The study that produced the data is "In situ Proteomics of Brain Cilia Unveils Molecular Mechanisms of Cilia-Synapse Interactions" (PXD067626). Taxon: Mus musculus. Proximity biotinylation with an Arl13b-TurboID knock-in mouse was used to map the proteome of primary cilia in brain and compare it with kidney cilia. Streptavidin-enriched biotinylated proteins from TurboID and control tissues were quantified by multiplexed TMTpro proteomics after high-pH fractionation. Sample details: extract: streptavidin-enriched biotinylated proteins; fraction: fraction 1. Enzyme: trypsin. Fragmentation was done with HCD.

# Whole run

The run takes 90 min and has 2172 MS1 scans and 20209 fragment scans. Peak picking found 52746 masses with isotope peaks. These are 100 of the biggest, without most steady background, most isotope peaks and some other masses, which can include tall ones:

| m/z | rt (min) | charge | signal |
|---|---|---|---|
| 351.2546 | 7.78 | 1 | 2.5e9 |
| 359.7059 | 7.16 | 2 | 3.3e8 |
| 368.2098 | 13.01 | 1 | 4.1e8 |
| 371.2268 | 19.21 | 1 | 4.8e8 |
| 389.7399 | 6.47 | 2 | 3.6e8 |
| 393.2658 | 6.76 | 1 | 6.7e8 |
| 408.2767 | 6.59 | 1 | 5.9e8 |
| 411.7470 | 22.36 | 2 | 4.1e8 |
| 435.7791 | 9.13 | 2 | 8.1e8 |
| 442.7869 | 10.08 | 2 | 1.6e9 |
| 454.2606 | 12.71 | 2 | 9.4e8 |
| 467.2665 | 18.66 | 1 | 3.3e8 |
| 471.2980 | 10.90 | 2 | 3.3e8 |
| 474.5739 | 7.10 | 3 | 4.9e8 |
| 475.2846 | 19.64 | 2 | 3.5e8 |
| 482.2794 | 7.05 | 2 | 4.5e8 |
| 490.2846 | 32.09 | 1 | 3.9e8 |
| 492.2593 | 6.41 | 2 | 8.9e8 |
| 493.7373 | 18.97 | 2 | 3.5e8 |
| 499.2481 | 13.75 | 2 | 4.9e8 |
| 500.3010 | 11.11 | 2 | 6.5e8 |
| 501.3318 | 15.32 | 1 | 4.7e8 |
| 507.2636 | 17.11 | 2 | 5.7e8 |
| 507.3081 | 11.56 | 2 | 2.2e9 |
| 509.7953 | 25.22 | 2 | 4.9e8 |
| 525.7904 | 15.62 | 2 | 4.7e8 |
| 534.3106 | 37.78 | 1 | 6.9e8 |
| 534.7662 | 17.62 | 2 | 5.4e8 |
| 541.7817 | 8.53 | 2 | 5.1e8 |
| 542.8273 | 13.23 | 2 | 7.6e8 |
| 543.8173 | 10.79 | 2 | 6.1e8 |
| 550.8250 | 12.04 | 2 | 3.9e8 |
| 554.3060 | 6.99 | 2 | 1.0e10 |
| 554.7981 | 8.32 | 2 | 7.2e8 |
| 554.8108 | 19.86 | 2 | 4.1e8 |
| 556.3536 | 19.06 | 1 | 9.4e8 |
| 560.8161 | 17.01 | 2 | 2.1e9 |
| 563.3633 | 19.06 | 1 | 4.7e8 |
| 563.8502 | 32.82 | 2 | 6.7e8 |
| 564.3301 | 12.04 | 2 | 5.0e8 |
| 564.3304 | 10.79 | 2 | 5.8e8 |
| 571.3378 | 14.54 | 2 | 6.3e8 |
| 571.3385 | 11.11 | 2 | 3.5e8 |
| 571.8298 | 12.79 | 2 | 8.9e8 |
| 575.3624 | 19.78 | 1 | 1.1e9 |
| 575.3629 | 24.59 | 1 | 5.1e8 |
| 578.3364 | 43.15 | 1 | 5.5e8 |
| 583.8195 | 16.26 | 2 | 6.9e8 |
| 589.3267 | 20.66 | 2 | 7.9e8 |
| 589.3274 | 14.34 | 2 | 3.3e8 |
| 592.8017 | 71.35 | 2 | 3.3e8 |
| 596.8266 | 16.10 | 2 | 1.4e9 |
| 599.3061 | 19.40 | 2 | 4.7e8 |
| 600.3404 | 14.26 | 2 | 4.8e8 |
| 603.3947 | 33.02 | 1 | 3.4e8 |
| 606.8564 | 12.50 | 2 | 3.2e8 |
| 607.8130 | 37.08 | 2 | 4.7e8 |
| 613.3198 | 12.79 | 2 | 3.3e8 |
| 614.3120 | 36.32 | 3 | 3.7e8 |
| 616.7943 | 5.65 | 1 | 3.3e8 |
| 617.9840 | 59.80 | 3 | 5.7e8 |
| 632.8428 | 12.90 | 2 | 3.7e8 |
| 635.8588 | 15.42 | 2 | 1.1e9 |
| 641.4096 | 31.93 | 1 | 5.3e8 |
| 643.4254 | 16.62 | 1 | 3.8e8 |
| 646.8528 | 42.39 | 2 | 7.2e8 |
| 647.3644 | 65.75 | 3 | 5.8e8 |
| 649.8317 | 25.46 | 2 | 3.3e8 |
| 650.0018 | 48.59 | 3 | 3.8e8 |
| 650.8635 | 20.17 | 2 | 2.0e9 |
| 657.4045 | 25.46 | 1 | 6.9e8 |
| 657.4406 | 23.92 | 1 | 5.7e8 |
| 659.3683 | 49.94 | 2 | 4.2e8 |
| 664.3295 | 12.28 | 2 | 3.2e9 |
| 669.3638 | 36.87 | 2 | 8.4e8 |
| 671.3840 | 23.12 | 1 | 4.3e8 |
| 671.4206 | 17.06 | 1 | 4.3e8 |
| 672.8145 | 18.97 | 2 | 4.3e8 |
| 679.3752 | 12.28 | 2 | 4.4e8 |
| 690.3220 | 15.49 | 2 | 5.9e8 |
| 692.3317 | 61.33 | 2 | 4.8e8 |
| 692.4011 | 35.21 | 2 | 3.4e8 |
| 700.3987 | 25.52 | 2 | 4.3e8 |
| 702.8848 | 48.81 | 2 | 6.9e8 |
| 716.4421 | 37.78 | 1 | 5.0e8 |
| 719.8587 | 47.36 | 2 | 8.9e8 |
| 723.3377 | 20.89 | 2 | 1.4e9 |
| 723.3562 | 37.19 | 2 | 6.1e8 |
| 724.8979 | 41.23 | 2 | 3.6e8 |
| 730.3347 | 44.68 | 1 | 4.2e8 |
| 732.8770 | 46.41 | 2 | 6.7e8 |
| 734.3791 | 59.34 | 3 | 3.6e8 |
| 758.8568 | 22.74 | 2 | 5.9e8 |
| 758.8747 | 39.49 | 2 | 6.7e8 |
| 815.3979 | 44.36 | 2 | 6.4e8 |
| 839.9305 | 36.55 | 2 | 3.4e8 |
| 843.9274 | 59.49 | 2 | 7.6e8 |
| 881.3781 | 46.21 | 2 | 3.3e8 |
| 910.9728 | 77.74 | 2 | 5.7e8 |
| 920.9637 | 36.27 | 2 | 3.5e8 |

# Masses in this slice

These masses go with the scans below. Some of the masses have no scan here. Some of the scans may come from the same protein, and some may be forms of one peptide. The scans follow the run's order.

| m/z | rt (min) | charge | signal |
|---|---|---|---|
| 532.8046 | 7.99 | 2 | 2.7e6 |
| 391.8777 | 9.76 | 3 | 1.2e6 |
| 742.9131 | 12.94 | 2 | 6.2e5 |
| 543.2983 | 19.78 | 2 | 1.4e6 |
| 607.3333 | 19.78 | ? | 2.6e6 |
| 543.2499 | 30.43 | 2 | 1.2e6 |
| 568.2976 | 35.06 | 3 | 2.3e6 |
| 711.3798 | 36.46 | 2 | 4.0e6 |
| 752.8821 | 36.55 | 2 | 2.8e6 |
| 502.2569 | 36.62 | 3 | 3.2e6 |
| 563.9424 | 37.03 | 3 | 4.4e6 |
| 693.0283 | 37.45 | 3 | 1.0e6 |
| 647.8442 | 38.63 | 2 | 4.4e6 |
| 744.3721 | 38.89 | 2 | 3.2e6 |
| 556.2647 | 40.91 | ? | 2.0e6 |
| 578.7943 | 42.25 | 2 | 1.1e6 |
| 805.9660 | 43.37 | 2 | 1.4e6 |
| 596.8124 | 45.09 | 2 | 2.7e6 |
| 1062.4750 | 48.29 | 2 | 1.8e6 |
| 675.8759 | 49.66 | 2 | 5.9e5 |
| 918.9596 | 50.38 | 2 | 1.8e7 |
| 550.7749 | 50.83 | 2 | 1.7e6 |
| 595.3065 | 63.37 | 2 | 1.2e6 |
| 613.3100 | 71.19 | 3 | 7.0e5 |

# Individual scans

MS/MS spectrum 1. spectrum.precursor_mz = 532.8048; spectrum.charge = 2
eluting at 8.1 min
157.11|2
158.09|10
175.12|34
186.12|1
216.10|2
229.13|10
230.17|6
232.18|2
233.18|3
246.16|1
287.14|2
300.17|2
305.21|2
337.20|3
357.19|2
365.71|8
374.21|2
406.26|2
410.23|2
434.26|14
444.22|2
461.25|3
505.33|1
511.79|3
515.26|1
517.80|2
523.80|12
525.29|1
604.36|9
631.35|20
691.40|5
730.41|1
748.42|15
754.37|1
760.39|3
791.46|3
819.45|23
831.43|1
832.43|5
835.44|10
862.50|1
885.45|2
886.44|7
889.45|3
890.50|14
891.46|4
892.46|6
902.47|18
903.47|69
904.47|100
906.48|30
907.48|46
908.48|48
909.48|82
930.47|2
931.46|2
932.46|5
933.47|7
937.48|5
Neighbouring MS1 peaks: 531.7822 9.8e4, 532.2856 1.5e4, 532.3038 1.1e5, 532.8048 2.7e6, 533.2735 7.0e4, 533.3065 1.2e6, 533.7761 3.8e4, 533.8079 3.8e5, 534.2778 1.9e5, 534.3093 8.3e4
Assignments: 175.12 -> y1; 246.16 -> y2; 374.21 -> y4; 461.25 -> y5; 631.35 -> y7; 434.26 -> b1; 604.36 -> b3; 691.40 -> b4; 748.42 -> b5; 819.45 -> b6; 890.50 -> b7; 157.11 -> y1-H2O; 158.09 -> y1-NH3; 229.13 -> y2-NH3; 300.17 -> y3-NH3; 357.19 -> y4-NH3; 444.22 -> y5-NH3; 515.26 -> y6-NH3; 730.41 -> b5-H2O; 406.26 -> a1; 505.33 -> a2; 791.46 -> a6; 862.50 -> a7; 523.80 -> parent-H2O++; 216.10 -> internal ASG; 287.14 -> internal ASGA; 305.21 -> cleaved tag
Candidate: (+304.21)-EVASGAAR
Confidence in the match: 99%
Next best: none in contention
From: C-terminal-binding protein 1 (Ctbp1, O88712) (or a close relative)

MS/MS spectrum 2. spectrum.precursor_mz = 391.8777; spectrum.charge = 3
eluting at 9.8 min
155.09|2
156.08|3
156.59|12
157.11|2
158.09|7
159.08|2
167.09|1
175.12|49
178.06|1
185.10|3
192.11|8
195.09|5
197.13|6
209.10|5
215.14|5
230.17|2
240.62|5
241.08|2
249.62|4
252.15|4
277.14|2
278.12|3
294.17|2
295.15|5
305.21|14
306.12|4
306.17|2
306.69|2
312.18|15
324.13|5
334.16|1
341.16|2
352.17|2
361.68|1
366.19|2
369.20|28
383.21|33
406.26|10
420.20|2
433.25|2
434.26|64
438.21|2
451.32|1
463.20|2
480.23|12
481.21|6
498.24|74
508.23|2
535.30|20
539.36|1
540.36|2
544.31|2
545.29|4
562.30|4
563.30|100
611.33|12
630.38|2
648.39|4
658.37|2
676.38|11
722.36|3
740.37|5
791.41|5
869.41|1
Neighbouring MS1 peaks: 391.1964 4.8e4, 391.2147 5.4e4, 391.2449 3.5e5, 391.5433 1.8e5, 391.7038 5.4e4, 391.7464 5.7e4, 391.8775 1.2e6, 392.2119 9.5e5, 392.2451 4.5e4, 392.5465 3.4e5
Assignments: 175.12 -> y1; 312.18 -> y2; 156.59 -> y2++; 383.21 -> y3; 192.11 -> y3++; 498.24 -> y4; 249.62 -> y4++; 611.33 -> y5; 306.17 -> y5++; 740.37 -> y6; 434.26 -> b1; 563.30 -> b2; 676.38 -> b3; 791.41 -> b4; 157.11 -> y1-H2O; 158.09 -> y1-NH3; 294.17 -> y2-H2O; 295.15 -> y2-NH3; 366.19 -> y3-NH3; 480.23 -> y4-H2O; 481.21 -> y4-NH3; 240.62 -> y4-H2O++; 722.36 -> y6-H2O; 361.68 -> y6-H2O++; 545.29 -> b2-H2O; 658.37 -> b3-H2O; 406.26 -> a1; 535.30 -> a2; 648.39 -> a3; 209.10 -> internal AH; 324.13 -> internal DAH; 305.21 -> cleaved tag
Candidate: (+304.21)-EEIDAHR
Confidence in the match: 95%
Next best: none in contention
From: Spectrin beta chain, erythrocytic (Sptb, P15508)

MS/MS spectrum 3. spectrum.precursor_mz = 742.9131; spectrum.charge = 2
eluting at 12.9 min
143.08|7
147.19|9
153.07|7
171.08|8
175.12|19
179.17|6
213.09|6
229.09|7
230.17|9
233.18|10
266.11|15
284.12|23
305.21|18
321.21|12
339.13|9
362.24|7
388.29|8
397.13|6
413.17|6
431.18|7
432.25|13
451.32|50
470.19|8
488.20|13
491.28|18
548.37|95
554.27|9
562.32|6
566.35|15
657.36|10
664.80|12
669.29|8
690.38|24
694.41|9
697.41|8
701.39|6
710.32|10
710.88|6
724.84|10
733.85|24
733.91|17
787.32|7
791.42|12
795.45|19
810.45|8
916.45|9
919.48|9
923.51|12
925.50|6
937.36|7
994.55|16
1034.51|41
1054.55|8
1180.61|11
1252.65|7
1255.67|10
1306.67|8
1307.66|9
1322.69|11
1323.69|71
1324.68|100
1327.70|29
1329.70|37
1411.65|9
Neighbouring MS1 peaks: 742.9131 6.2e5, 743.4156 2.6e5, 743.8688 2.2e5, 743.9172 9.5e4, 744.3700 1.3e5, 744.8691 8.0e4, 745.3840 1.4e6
Assignments: 451.32 -> y1; 566.35 -> y2; 694.41 -> y3; 795.45 -> y4; 923.51 -> y5; 994.55 -> y6; 362.24 -> b1; 491.28 -> b2; 562.32 -> b3; 690.38 -> b4; 791.42 -> b5; 919.48 -> b6; 1034.51 -> b7; 733.91 -> parent-H2O++; 305.21 -> cleaved tag
Candidate: (+304.21)-GEAQTQDK(+304.21)
Confidence in the match: 99%
Next best: none in contention
From: Nesprin-1 (Syne1, Q6ZWR6)

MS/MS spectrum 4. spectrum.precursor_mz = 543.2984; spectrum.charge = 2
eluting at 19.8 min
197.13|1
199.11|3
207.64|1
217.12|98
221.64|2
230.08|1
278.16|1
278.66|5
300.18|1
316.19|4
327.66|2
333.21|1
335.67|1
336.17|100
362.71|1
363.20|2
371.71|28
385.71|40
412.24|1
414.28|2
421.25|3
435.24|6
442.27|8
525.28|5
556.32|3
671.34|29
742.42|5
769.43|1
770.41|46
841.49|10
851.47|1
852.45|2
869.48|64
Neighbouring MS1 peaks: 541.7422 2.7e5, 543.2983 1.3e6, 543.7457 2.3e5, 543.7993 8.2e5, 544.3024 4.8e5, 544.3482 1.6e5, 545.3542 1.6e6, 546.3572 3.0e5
Assignments: 217.12 -> y2; 316.19 -> y3; 442.27 -> b1; 556.32 -> b2; 671.34 -> b3; 770.41 -> b4; 385.71 -> b4++; 869.48 -> b5; 435.24 -> b5++; 199.11 -> y2-H2O; 851.47 -> b5-H2O; 852.45 -> b5-NH3; 414.28 -> a1; 742.42 -> a4; 841.49 -> a5; 197.13 -> internal VP; 230.08 -> internal ND
Candidate: (+304.21)-HNDVVPT
Confidence in the match: 98%
Next best: none in contention
From: [Pyruvate dehydrogenase (acetyl-transferring)] kinase isozyme 2, mitochondrial (Pdk2, Q9JK42) (or a close relative)

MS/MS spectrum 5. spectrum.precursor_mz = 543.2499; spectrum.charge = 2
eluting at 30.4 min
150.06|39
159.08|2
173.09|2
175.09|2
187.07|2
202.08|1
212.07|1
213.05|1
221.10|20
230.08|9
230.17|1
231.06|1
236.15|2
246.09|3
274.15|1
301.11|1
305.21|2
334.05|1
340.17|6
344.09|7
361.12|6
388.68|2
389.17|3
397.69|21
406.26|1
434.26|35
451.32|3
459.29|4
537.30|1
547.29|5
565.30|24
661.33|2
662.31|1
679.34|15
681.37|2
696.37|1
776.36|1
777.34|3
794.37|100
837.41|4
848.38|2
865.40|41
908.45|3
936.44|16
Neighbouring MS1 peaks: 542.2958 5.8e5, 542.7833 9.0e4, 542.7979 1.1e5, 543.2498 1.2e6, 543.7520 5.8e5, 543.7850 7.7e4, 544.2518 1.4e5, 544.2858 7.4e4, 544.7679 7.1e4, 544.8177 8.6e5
Assignments: 150.06 -> y1; 221.10 -> y2; 434.26 -> b1; 565.30 -> b2; 679.34 -> b3; 794.37 -> b4; 865.40 -> b5; 936.44 -> b6; 547.29 -> b2-H2O; 661.33 -> b3-H2O; 662.31 -> b3-NH3; 776.36 -> b4-H2O; 777.34 -> b4-NH3; 848.38 -> b5-NH3; 406.26 -> a1; 537.30 -> a2; 837.41 -> a5; 908.45 -> a6; 159.08 -> internal DA-CO; 187.07 -> internal DA; 202.08 -> internal ND-CO; 230.08 -> internal ND; 246.09 -> internal MN; 301.11 -> internal NDA; 361.12 -> internal MND; 305.21 -> cleaved tag
Candidate: (+304.21)-EMNDAAM
Confidence in the match: 99%
Next best: none in contention
From: Adenylyl cyclase-associated protein 1 (Cap1, P40124)

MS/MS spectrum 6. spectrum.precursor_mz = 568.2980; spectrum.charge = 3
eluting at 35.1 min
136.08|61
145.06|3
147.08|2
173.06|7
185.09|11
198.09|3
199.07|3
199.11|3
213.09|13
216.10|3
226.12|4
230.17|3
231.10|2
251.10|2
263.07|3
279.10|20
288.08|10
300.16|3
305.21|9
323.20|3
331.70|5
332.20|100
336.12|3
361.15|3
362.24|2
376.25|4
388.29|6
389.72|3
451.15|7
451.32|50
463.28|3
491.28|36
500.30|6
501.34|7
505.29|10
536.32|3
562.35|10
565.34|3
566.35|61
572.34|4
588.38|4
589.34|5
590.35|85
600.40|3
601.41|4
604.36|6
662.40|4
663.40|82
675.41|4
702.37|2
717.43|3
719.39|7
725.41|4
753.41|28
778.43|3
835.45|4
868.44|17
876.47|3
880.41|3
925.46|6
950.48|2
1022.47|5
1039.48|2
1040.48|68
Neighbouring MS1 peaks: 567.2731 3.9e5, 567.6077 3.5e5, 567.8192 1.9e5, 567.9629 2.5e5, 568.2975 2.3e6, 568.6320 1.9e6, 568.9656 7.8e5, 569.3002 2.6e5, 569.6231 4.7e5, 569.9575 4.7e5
Assignments: 451.32 -> y1; 566.35 -> y2; 663.40 -> y3; 332.20 -> y3++; 778.43 -> y4; 389.72 -> y4++; 835.45 -> y5; 950.48 -> y6; 362.24 -> b1; 491.28 -> b2; 590.35 -> b3; 753.41 -> b4; 868.44 -> b5; 925.46 -> b6; 1040.48 -> b7; 323.20 -> y3-H2O++; 572.34 -> b3-H2O; 1022.47 -> b7-H2O; 463.28 -> a2; 562.35 -> a3; 725.41 -> a4; 145.06 -> internal DG-CO; 173.06 -> internal DG; 185.09 -> internal DP-CO; 213.09 -> internal DP; 251.10 -> internal YD-CO; 279.10 -> internal YD; 288.08 -> internal DGD; 336.12 -> internal YDG; 451.15 -> internal YDGD; 136.08 -> imm. Y; 305.21 -> cleaved tag
Candidate: (+304.21)-GEVYDGDPDK(+304.21)
Confidence in the match: 99%
Next best: none in contention
From: Mitochondrial import inner membrane translocase subunit TIM44 (Timm44, O35857)

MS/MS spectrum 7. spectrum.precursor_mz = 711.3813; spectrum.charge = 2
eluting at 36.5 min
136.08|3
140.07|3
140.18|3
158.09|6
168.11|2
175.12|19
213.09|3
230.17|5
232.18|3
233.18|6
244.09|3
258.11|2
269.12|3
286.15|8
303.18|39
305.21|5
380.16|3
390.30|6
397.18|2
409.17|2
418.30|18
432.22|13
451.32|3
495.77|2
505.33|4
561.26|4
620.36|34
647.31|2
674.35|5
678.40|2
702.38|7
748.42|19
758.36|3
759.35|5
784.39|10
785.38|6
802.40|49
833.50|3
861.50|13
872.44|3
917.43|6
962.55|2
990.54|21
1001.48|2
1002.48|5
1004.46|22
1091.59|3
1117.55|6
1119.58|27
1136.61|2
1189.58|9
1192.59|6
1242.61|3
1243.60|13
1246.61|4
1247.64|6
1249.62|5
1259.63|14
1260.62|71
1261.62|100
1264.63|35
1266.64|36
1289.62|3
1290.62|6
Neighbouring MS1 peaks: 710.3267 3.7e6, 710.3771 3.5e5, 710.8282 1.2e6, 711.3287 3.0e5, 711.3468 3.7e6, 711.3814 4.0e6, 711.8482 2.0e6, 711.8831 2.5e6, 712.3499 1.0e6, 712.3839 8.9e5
Assignments: 175.12 -> y1; 303.18 -> y2; 432.22 -> y3; 561.26 -> y4; 674.35 -> y5; 802.40 -> y6; 917.43 -> y7; 1004.46 -> y8; 418.30 -> b1; 505.33 -> b2; 620.36 -> b3; 748.42 -> b4; 861.50 -> b5; 990.54 -> b6; 1119.58 -> b7; 1247.64 -> b8; 158.09 -> y1-NH3; 286.15 -> y2-NH3; 784.39 -> y6-H2O; 785.38 -> y6-NH3; 390.30 -> a1; 833.50 -> a5; 1091.59 -> a7; 702.38 -> parent-H2O++; 244.09 -> internal DQ; 258.11 -> internal EQ; 305.21 -> cleaved tag
Candidate: (+304.21)-LSDQLEEQR
Confidence in the match: 99%
Next best: none in contention
From: Nesprin-1 (Syne1, Q6ZWR6)

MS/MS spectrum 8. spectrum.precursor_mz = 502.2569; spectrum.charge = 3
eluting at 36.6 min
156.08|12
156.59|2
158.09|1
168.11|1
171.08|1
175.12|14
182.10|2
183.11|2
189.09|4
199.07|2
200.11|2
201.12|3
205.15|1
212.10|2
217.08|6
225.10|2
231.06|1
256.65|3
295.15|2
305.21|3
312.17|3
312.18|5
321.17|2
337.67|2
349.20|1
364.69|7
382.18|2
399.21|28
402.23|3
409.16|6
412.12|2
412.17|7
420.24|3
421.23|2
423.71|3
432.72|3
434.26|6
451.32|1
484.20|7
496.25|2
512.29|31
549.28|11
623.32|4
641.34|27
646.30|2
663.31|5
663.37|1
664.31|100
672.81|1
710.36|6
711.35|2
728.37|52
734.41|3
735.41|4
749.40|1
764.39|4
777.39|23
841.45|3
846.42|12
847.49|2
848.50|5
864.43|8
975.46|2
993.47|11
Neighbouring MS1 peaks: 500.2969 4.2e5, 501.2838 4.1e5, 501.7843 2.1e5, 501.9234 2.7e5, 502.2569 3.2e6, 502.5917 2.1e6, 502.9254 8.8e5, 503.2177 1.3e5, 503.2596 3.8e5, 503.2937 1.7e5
Assignments: 175.12 -> y1; 312.18 -> y2; 156.59 -> y2++; 399.21 -> y3; 200.11 -> y3++; 512.29 -> y4; 256.65 -> y4++; 641.34 -> y5; 321.17 -> y5++; 728.37 -> y6; 364.69 -> y6++; 841.45 -> y7; 421.23 -> y7++; 434.26 -> b1; 549.28 -> b2; 664.31 -> b3; 777.39 -> b4; 864.43 -> b5; 993.47 -> b6; 158.09 -> y1-NH3; 295.15 -> y2-NH3; 382.18 -> y3-NH3; 623.32 -> y5-H2O; 312.17 -> y5-H2O++; 710.36 -> y6-H2O; 711.35 -> y6-NH3; 646.30 -> b3-H2O; 846.42 -> b5-H2O; 975.46 -> b6-H2O; 749.40 -> a4; 496.25 -> parent-H2O+++; 183.11 -> internal LS-H2O; 189.09 -> internal SE-CO; 199.07 -> internal SE-H2O; 201.12 -> internal LS; 217.08 -> internal SE; 225.10 -> internal SH; 231.06 -> internal DD; 305.21 -> cleaved tag
Candidate: (+304.21)-EDDLSELSHR
Confidence in the match: 99%
Next best: none in contention
From: Protein diaphanous homolog 2 (Diaph2, O70566)

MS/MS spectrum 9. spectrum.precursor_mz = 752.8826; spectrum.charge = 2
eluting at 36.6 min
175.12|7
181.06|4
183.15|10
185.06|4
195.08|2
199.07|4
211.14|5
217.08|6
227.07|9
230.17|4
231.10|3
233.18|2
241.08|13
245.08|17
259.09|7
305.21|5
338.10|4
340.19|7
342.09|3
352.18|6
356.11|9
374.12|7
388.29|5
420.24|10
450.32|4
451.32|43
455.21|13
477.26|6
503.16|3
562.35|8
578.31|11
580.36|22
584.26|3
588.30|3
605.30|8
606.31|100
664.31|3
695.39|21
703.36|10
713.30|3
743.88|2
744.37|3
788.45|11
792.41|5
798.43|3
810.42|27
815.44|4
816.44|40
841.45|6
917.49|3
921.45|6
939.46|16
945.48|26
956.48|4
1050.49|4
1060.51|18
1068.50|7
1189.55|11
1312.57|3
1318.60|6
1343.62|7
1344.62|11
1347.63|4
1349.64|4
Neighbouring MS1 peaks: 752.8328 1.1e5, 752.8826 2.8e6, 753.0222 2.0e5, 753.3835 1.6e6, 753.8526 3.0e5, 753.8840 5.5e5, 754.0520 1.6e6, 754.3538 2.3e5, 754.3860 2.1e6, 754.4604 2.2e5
The same neutral mass as scan 8, at another charge and at about the same time. The peaks in common include scan 8's b3, y1 and y7.
Assignments: 175.12 -> y1; 841.45 -> y7; 956.48 -> y8; 664.31 -> b3; 939.46 -> y8-NH3; 743.88 -> parent-H2O++; 744.37 -> parent-NH3++; 305.21 -> cleaved tag
Candidate: (+304.21)-EDDLSELSHR
Confidence in the match: 90%
Next best: none in contention
From: Protein diaphanous homolog 2 (Diaph2, O70566)

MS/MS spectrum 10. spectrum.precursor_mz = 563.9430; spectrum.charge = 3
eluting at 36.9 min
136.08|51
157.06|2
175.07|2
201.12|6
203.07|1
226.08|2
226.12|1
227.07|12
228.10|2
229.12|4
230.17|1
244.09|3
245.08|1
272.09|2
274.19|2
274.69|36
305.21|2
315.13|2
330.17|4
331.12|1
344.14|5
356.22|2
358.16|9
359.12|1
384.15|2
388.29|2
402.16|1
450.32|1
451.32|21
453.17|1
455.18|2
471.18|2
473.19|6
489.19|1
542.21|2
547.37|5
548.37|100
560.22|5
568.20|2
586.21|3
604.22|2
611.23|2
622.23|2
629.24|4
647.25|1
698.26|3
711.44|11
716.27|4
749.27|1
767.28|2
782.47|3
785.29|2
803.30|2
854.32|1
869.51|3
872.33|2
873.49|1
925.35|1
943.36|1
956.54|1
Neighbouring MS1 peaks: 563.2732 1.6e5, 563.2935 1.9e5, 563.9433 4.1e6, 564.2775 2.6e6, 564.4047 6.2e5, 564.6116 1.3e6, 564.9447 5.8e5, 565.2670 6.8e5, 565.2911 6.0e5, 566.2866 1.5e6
Assignments: 451.32 -> y1; 548.37 -> y2; 274.69 -> y2++; 711.44 -> y3; 356.22 -> y3++; 782.47 -> y4; 869.51 -> y5; 956.54 -> y6; 245.08 -> b2; 358.16 -> b3; 473.19 -> b4; 560.22 -> b5; 647.25 -> b6; 227.07 -> b2-H2O; 455.18 -> b4-H2O; 542.21 -> b5-H2O; 629.24 -> b6-H2O; 716.27 -> b7-H2O; 803.30 -> b8-H2O; 330.17 -> a3; 157.06 -> internal SS-H2O; 175.07 -> internal SS; 201.12 -> internal DL-CO; 203.07 -> internal DS; 229.12 -> internal DL; 344.14 -> internal DLD; 136.08 -> imm. Y; 305.21 -> cleaved tag
Candidate: (+42.01)-SDLDSSSSSAYPK(+304.21)
Confidence in the match: 99%
Next best: none in contention
From: ATP-dependent 6-phosphofructokinase, platelet type (Pfkp, Q9WUA3)

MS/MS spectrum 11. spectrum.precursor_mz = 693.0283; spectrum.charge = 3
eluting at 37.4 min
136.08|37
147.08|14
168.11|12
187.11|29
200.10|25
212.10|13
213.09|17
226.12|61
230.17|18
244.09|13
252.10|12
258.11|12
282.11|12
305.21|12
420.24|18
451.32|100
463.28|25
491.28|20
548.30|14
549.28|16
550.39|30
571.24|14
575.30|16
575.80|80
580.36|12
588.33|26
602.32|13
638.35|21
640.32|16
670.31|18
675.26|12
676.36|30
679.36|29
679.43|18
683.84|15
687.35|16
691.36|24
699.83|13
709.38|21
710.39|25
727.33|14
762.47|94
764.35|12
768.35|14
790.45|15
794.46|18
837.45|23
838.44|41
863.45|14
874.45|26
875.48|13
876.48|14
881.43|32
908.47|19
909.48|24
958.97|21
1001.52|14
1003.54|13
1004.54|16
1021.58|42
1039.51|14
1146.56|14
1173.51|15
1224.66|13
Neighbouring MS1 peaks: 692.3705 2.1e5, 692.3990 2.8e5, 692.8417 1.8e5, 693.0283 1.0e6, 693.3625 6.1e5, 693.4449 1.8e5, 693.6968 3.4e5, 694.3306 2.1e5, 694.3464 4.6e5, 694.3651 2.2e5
Assignments: 451.32 -> y1; 550.39 -> y2; 679.43 -> y3; 794.46 -> y4; 602.32 -> y8++; 420.24 -> b1; 549.28 -> b2; 874.45 -> b5; 1146.56 -> b8; 699.83 -> b10++; 764.35 -> b11++; 687.35 -> parent-NH3+++; 305.21 -> cleaved tag
Candidate: (+304.21)-DEPIDTGNHDEVK(+304.21)
Confidence in the match: 99%
Next best: none in contention
From: Nesprin-1 (Syne1, Q6ZWR6)

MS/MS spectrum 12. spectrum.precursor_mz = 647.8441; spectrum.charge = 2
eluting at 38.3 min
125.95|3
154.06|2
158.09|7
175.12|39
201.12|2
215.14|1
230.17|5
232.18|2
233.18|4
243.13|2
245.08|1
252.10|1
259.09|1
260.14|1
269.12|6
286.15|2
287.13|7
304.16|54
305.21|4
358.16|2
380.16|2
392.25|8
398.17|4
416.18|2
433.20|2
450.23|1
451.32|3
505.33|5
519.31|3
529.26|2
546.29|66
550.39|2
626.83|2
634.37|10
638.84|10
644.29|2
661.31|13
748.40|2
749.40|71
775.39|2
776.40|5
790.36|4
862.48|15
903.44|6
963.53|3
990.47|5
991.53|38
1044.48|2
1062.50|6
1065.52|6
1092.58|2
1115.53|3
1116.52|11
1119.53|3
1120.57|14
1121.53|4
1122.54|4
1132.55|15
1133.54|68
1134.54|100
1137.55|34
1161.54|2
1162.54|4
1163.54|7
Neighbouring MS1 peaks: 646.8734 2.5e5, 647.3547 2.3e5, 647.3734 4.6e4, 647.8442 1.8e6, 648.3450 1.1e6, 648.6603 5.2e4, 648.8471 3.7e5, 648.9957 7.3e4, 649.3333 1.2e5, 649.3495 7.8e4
Assignments: 175.12 -> y1; 304.16 -> y2; 433.20 -> y3; 546.29 -> y4; 661.31 -> y5; 790.36 -> y6; 903.44 -> y7; 392.25 -> b1; 505.33 -> b2; 634.37 -> b3; 749.40 -> b4; 862.48 -> b5; 991.53 -> b6; 1120.57 -> b7; 158.09 -> y1-NH3; 286.15 -> y2-H2O; 287.13 -> y2-NH3; 416.18 -> y3-NH3; 529.26 -> y4-NH3; 644.29 -> y5-NH3; 963.53 -> a6; 1092.58 -> a7; 638.84 -> parent-H2O++; 215.14 -> internal IE-CO; 243.13 -> internal IE; 245.08 -> internal ED; 259.09 -> internal EE; 358.16 -> internal IED; 305.21 -> cleaved tag
Candidate: (+304.21)-SIEDIEER
Confidence in the match: 99%
Next best: none in contention
From: Nesprin-1 (Syne1, Q6ZWR6)

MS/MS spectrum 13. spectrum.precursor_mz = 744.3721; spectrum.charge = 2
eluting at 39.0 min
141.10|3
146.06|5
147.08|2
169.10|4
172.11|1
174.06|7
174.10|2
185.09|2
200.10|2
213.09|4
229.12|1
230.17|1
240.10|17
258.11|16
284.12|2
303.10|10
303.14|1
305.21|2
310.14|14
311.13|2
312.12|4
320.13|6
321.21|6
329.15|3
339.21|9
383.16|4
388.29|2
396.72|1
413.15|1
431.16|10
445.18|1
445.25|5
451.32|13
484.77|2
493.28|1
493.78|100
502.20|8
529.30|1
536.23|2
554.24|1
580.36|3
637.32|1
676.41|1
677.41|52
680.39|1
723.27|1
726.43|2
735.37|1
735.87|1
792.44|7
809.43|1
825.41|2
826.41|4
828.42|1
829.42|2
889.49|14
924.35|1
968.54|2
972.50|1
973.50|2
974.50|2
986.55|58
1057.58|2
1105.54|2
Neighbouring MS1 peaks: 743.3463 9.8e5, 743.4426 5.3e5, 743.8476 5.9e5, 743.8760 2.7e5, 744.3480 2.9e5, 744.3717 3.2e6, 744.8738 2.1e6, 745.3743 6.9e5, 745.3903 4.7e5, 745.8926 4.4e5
Assignments: 451.32 -> y1; 580.36 -> y2; 677.41 -> y3; 792.44 -> y4; 889.49 -> y5; 445.25 -> y5++; 986.55 -> y6; 493.78 -> y6++; 1057.58 -> y7; 529.30 -> y7++; 174.06 -> b1; 303.10 -> b2; 431.16 -> b3; 502.20 -> b4; 968.54 -> y6-H2O; 484.77 -> y6-H2O++; 413.15 -> b3-H2O; 146.06 -> a1; 141.10 -> internal AP-CO; 169.10 -> internal AP; 172.11 -> internal QA-CO; 185.09 -> internal PD-CO; 200.10 -> internal QA; 213.09 -> internal PD; 240.10 -> internal EQ-H2O; 258.11 -> internal EQ; 310.14 -> internal PPD; 311.13 -> internal EQA-H2O; 329.15 -> internal EQA; 536.23 -> internal PPDPE; 305.21 -> cleaved tag
Candidate: (+42.01)-MEQAPPDPEK(+304.21)
Confidence in the match: 99%
Next best: none in contention
From: Sorting nexin-4 (Snx4, Q91YJ2)

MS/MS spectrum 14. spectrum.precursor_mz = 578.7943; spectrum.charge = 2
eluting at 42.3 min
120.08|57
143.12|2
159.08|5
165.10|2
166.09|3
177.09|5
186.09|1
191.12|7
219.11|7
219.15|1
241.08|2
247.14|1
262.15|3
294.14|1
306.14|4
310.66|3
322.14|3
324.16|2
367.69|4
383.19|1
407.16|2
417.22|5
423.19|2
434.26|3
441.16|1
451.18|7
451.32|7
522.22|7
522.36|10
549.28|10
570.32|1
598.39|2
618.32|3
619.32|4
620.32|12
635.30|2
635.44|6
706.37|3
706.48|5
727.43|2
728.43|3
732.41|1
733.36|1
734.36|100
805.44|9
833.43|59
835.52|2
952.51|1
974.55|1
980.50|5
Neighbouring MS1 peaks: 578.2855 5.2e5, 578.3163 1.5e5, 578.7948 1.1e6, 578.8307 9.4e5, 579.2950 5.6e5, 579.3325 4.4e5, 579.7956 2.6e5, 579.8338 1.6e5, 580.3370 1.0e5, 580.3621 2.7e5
Assignments: 177.09 -> y2; 324.16 -> y3; 434.26 -> b1; 549.28 -> b2; 620.32 -> b3; 734.36 -> b4; 833.43 -> b5; 980.50 -> b6; 159.08 -> y2-H2O; 306.14 -> y3-H2O; 706.37 -> a4; 805.44 -> a5; 952.51 -> a6; 186.09 -> internal AN; 191.12 -> internal FA-CO; 219.11 -> internal FA; 219.15 -> internal VF-CO; 247.14 -> internal VF; 120.08 -> imm. F
Candidate: (+304.21)-EDANVFAS
Confidence in the match: 99%
Next best: none in contention
From: Protein enabled homolog (Enah, Q03173)

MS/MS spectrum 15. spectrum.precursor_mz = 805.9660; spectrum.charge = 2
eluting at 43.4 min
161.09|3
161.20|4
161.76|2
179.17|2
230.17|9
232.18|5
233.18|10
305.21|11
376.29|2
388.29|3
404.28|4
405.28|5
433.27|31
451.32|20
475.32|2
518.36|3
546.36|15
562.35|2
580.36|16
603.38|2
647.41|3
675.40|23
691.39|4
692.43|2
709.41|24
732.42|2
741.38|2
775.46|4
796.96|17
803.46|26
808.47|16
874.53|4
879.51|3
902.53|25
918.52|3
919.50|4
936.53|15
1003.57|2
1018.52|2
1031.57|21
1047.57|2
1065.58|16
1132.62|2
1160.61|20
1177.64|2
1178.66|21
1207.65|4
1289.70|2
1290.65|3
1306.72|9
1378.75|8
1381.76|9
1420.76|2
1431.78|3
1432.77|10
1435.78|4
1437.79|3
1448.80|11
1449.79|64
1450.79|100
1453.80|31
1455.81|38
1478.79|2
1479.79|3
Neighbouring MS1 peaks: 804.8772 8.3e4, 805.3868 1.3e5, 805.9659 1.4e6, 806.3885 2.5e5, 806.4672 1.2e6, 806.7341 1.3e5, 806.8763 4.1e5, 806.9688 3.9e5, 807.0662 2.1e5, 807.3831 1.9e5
Assignments: 451.32 -> y1; 580.36 -> y2; 709.41 -> y3; 808.47 -> y4; 936.53 -> y5; 1065.58 -> y6; 1178.66 -> y7; 433.27 -> b1; 546.36 -> b2; 675.40 -> b3; 803.46 -> b4; 902.53 -> b5; 1031.57 -> b6; 1160.61 -> b7; 562.35 -> y2-H2O; 691.39 -> y3-H2O; 918.52 -> y5-H2O; 919.50 -> y5-NH3; 1047.57 -> y6-H2O; 405.28 -> a1; 518.36 -> a2; 647.41 -> a3; 775.46 -> a4; 874.53 -> a5; 1003.57 -> a6; 1132.62 -> a7; 796.96 -> parent-H2O++; 305.21 -> cleaved tag
Candidate: (+304.21)-QLEQVEEK(+304.21)
Confidence in the match: 90%
Next best: none in contention
From: [F-actin]-monooxygenase MICAL3 (Mical3, Q8CJ19)
Likely co-fragmented peptide: (+304.21)-VAQEGLEEK(+304.21) (2+, m/z 805.97): 475.32 -> b2; 603.38 -> b3; 732.42 -> b4; 879.51 -> y5; 1207.65 -> y8

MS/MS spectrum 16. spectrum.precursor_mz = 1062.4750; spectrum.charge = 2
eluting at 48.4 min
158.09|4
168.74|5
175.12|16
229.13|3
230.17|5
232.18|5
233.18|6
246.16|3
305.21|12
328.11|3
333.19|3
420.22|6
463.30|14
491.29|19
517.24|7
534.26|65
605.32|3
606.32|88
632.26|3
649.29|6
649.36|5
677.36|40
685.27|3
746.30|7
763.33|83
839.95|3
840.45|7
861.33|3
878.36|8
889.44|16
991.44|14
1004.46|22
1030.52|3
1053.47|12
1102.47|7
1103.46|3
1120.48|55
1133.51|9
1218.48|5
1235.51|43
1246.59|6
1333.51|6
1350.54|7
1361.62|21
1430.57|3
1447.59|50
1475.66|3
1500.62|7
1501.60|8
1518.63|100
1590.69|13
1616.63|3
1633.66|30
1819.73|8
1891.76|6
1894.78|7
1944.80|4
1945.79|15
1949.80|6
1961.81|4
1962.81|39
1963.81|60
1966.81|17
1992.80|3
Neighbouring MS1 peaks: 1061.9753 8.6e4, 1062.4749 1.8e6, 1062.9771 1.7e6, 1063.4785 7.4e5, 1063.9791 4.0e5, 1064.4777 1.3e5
Assignments: 175.12 -> y1; 246.16 -> y2; 333.19 -> y3; 420.22 -> y4; 534.26 -> y5; 649.29 -> y6; 763.33 -> y7; 878.36 -> y8; 991.44 -> y9; 1120.48 -> y10; 1235.51 -> y11; 1350.54 -> y12; 1447.59 -> y13; 1518.63 -> y14; 1633.66 -> y15; 491.29 -> b1; 606.32 -> b2; 677.36 -> b3; 889.44 -> b5; 1004.46 -> b6; 1133.51 -> b7; 1246.59 -> b8; 1361.62 -> b9; 1475.66 -> b10; 1590.69 -> b11; 158.09 -> y1-NH3; 229.13 -> y2-NH3; 517.24 -> y5-NH3; 632.26 -> y6-NH3; 746.30 -> y7-NH3; 861.33 -> y8-NH3; 1102.47 -> y10-H2O; 1103.46 -> y10-NH3; 1218.48 -> y11-NH3; 1333.51 -> y12-NH3; 1430.57 -> y13-NH3; 1500.62 -> y14-H2O; 1501.60 -> y14-NH3; 1616.63 -> y15-NH3; 463.30 -> a1; 649.36 -> a3; 1053.47 -> parent-H2O++; 328.11 -> internal PDD; 685.27 -> internal PDDELD; 305.21 -> cleaved tag
Candidate: (+304.21)-WDAPDDELDNDNSSAR
Confidence in the match: 99%
Next best: none in contention
From: Spectrin beta chain, erythrocytic (Sptb, P15508)

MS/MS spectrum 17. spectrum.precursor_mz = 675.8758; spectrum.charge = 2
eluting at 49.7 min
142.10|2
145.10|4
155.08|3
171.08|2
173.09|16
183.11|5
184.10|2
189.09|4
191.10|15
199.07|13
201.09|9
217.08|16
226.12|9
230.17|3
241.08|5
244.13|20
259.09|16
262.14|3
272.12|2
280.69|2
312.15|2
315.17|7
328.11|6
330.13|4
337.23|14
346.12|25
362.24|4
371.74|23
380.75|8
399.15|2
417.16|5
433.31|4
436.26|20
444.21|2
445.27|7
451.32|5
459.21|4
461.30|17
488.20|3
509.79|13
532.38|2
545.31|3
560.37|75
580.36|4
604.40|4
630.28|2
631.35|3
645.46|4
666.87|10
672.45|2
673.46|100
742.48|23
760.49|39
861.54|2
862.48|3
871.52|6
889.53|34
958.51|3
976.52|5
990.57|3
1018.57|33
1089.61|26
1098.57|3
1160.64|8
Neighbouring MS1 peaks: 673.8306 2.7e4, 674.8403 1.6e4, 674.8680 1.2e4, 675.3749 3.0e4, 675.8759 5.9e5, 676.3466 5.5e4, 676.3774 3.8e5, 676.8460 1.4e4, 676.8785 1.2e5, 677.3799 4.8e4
Assignments: 191.10 -> y2; 262.14 -> y3; 362.24 -> b1; 461.30 -> b2; 560.37 -> b3; 673.46 -> b4; 760.49 -> b5; 889.53 -> b6; 1018.57 -> b7; 1089.61 -> b8; 1160.64 -> b9; 173.09 -> y2-H2O; 244.13 -> y3-H2O; 315.17 -> y4-H2O; 444.21 -> y5-H2O; 742.48 -> b5-H2O; 871.52 -> b6-H2O; 433.31 -> a2; 532.38 -> a3; 645.46 -> a4; 990.57 -> a7; 666.87 -> parent-H2O++; 189.09 -> internal SE-CO; 199.07 -> internal SE-H2O; 201.09 -> internal EA; 217.08 -> internal SE; 241.08 -> internal EE-H2O; 259.09 -> internal EE; 272.12 -> internal EAA; 328.11 -> internal SEE-H2O; 330.13 -> internal EEA; 346.12 -> internal SEE; 417.16 -> internal SEEA; 459.21 -> internal ISEE
Candidate: (+304.21)-GVVISEEAATA
Confidence in the match: 99%
Next best: none in contention
From: (E3-independent) E2 ubiquitin-conjugating enzyme UBE2O (Ube2o, Q6ZPJ3)

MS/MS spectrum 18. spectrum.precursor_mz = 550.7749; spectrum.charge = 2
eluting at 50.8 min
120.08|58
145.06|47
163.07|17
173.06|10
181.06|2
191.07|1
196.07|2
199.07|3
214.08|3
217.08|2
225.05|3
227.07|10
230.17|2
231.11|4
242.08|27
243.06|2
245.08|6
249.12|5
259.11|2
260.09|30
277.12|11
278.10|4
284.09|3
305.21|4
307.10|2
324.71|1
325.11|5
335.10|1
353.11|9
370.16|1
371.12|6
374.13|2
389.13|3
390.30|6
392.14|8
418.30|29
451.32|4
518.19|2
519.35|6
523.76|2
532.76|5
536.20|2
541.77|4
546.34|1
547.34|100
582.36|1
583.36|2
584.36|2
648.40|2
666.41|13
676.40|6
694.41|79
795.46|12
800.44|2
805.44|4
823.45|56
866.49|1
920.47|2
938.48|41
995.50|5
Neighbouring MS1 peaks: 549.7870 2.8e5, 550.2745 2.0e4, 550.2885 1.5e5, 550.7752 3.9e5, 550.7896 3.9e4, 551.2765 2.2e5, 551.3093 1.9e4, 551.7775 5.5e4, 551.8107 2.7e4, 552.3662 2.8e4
Assignments: 163.07 -> y2; 278.10 -> y3; 418.30 -> b1; 547.34 -> b2; 694.41 -> b3; 823.45 -> b4; 938.48 -> b5; 995.50 -> b6; 145.06 -> y2-H2O; 260.09 -> y3-H2O; 389.13 -> y4-H2O; 536.20 -> y5-H2O; 676.40 -> b3-H2O; 805.44 -> b4-H2O; 920.47 -> b5-H2O; 390.30 -> a1; 519.35 -> a2; 666.41 -> a3; 795.46 -> a4; 541.77 -> parent-H2O++; 173.06 -> internal DG; 217.08 -> internal ED-CO; 227.07 -> internal ED-H2O; 245.08 -> internal ED; 249.12 -> internal EF-CO; 259.11 -> internal EF-H2O; 277.12 -> internal EF; 374.13 -> internal FED-H2O; 392.14 -> internal FED; 120.08 -> imm. F; 305.21 -> cleaved tag
Candidate: (+304.21)-LEFEDGS
Confidence in the match: 99%
Next best: none in contention
From: Ubiquitin carboxyl-terminal hydrolase isozyme L1 (Uchl1, Q9R0P9)

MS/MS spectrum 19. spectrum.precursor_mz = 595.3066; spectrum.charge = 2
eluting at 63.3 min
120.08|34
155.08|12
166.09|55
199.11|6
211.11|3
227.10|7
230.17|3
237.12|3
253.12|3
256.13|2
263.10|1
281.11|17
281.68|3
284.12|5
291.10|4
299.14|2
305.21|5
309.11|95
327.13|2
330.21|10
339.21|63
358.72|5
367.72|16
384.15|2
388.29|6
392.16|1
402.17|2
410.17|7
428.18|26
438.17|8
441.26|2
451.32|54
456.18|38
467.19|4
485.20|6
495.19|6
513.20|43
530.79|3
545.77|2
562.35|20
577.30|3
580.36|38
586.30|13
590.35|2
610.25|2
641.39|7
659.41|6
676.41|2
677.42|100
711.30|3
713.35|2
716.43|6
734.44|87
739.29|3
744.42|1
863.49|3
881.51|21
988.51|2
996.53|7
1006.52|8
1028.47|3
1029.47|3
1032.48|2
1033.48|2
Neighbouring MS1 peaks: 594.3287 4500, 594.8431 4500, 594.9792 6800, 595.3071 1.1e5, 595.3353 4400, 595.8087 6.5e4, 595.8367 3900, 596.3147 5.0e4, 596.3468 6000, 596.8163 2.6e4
Assignments: -
Candidate: none found

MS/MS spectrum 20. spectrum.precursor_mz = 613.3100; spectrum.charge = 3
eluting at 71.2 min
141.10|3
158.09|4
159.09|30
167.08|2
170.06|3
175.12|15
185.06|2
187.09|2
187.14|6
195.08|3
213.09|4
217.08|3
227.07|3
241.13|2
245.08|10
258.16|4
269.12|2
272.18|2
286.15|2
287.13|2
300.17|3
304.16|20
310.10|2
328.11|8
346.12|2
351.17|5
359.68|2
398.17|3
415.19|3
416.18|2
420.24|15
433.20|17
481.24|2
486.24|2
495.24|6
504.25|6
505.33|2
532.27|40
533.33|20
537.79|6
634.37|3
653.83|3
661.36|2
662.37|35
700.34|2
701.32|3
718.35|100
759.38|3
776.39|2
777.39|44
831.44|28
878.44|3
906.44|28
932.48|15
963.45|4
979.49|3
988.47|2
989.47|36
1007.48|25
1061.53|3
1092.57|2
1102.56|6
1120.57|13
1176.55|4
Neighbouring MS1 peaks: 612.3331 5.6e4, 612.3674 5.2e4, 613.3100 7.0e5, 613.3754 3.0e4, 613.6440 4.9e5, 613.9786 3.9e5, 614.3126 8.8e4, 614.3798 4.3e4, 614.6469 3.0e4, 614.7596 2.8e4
Assignments: 175.12 -> y1; 304.16 -> y2; 433.20 -> y3; 532.27 -> y4; 718.35 -> y5; 359.68 -> y5++; 831.44 -> y6; 932.48 -> y7; 1061.53 -> y8; 1176.55 -> y9; 420.24 -> b1; 533.33 -> b2; 662.37 -> b3; 777.39 -> b4; 906.44 -> b5; 1007.48 -> b6; 1120.57 -> b7; 158.09 -> y1-NH3; 286.15 -> y2-H2O; 287.13 -> y2-NH3; 415.19 -> y3-H2O; 416.18 -> y3-NH3; 700.34 -> y5-H2O; 701.32 -> y5-NH3; 351.17 -> y5-NH3++; 759.38 -> b4-H2O; 989.47 -> b6-H2O; 1102.56 -> b7-H2O; 505.33 -> a2; 634.37 -> a3; 878.44 -> a5; 979.49 -> a6; 1092.57 -> a7; 217.08 -> internal ED-CO; 227.07 -> internal ED-H2O; 245.08 -> internal ED; 272.18 -> internal LW-CO; 300.17 -> internal LW; 328.11 -> internal DET-H2O; 346.12 -> internal DET; 159.09 -> imm. W
Candidate: (+304.21)-DLEDETLWVEER
Confidence in the match: 99%
Next best: none in contention
From: Spectrin beta chain, erythrocytic (Sptb, P15508)

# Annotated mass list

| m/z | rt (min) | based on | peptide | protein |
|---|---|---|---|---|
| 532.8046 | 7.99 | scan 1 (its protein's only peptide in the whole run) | (+304.21)-EVASGAAR | Ctbp1 (or a close relative) (rests on one peptide) |
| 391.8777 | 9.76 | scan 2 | (+304.21)-EEIDAHR | Sptb |
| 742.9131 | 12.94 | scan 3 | (+304.21)-GEAQTQDK(+304.21) | Syne1 |
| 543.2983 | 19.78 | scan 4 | (+304.21)-HNDVVPT | Pdk2 (or a close relative) |
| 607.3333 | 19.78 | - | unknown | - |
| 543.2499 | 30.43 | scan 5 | (+304.21)-EMNDAAM | Cap1 |
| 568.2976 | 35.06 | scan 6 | (+304.21)-GEVYDGDPDK(+304.21) | Timm44 |
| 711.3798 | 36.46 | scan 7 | (+304.21)-LSDQLEEQR | Syne1 |
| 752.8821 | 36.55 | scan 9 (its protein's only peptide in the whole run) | (+304.21)-EDDLSELSHR | Diaph2 (rests on one peptide) |
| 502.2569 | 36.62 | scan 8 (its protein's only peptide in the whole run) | (+304.21)-EDDLSELSHR | Diaph2 (rests on one peptide) |
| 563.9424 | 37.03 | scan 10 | (+42.01)-SDLDSSSSSAYPK(+304.21) | Pfkp |
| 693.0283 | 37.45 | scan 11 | (+304.21)-DEPIDTGNHDEVK(+304.21) | Syne1 |
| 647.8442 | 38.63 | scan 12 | (+304.21)-SIEDIEER | Syne1 |
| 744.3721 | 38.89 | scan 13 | (+42.01)-MEQAPPDPEK(+304.21) | Snx4 |
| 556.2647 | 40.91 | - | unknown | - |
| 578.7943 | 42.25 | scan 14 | (+304.21)-EDANVFAS | Enah |
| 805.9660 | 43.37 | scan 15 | (+304.21)-QLEQVEEK(+304.21) | Mical3 |
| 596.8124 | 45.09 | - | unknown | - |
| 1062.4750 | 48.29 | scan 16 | (+304.21)-WDAPDDELDNDNSSAR | Sptb |
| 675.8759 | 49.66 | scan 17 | (+304.21)-GVVISEEAATA | Ube2o |
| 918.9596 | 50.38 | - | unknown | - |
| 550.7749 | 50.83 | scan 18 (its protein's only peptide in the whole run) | (+304.21)-LEFEDGS | Uchl1 (rests on one peptide) |
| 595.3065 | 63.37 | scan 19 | unknown | - |
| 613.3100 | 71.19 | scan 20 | (+304.21)-DLEDETLWVEER | Sptb |

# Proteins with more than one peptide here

- Scans 2, 16 and 20: 3 peptides of Spectrin beta chain, erythrocytic (Sptb, P15508). These scans cover residues 23-38, 1100-1106 and 1478-1489 of its 2128 residues.
- Scans 3, 7, 11 and 12: 4 peptides of Nesprin-1 (Syne1, Q6ZWR6). These scans cover residues 1152-1164, 1991-1998, 6081-6089 and 6344-6351 of its 8799 residues.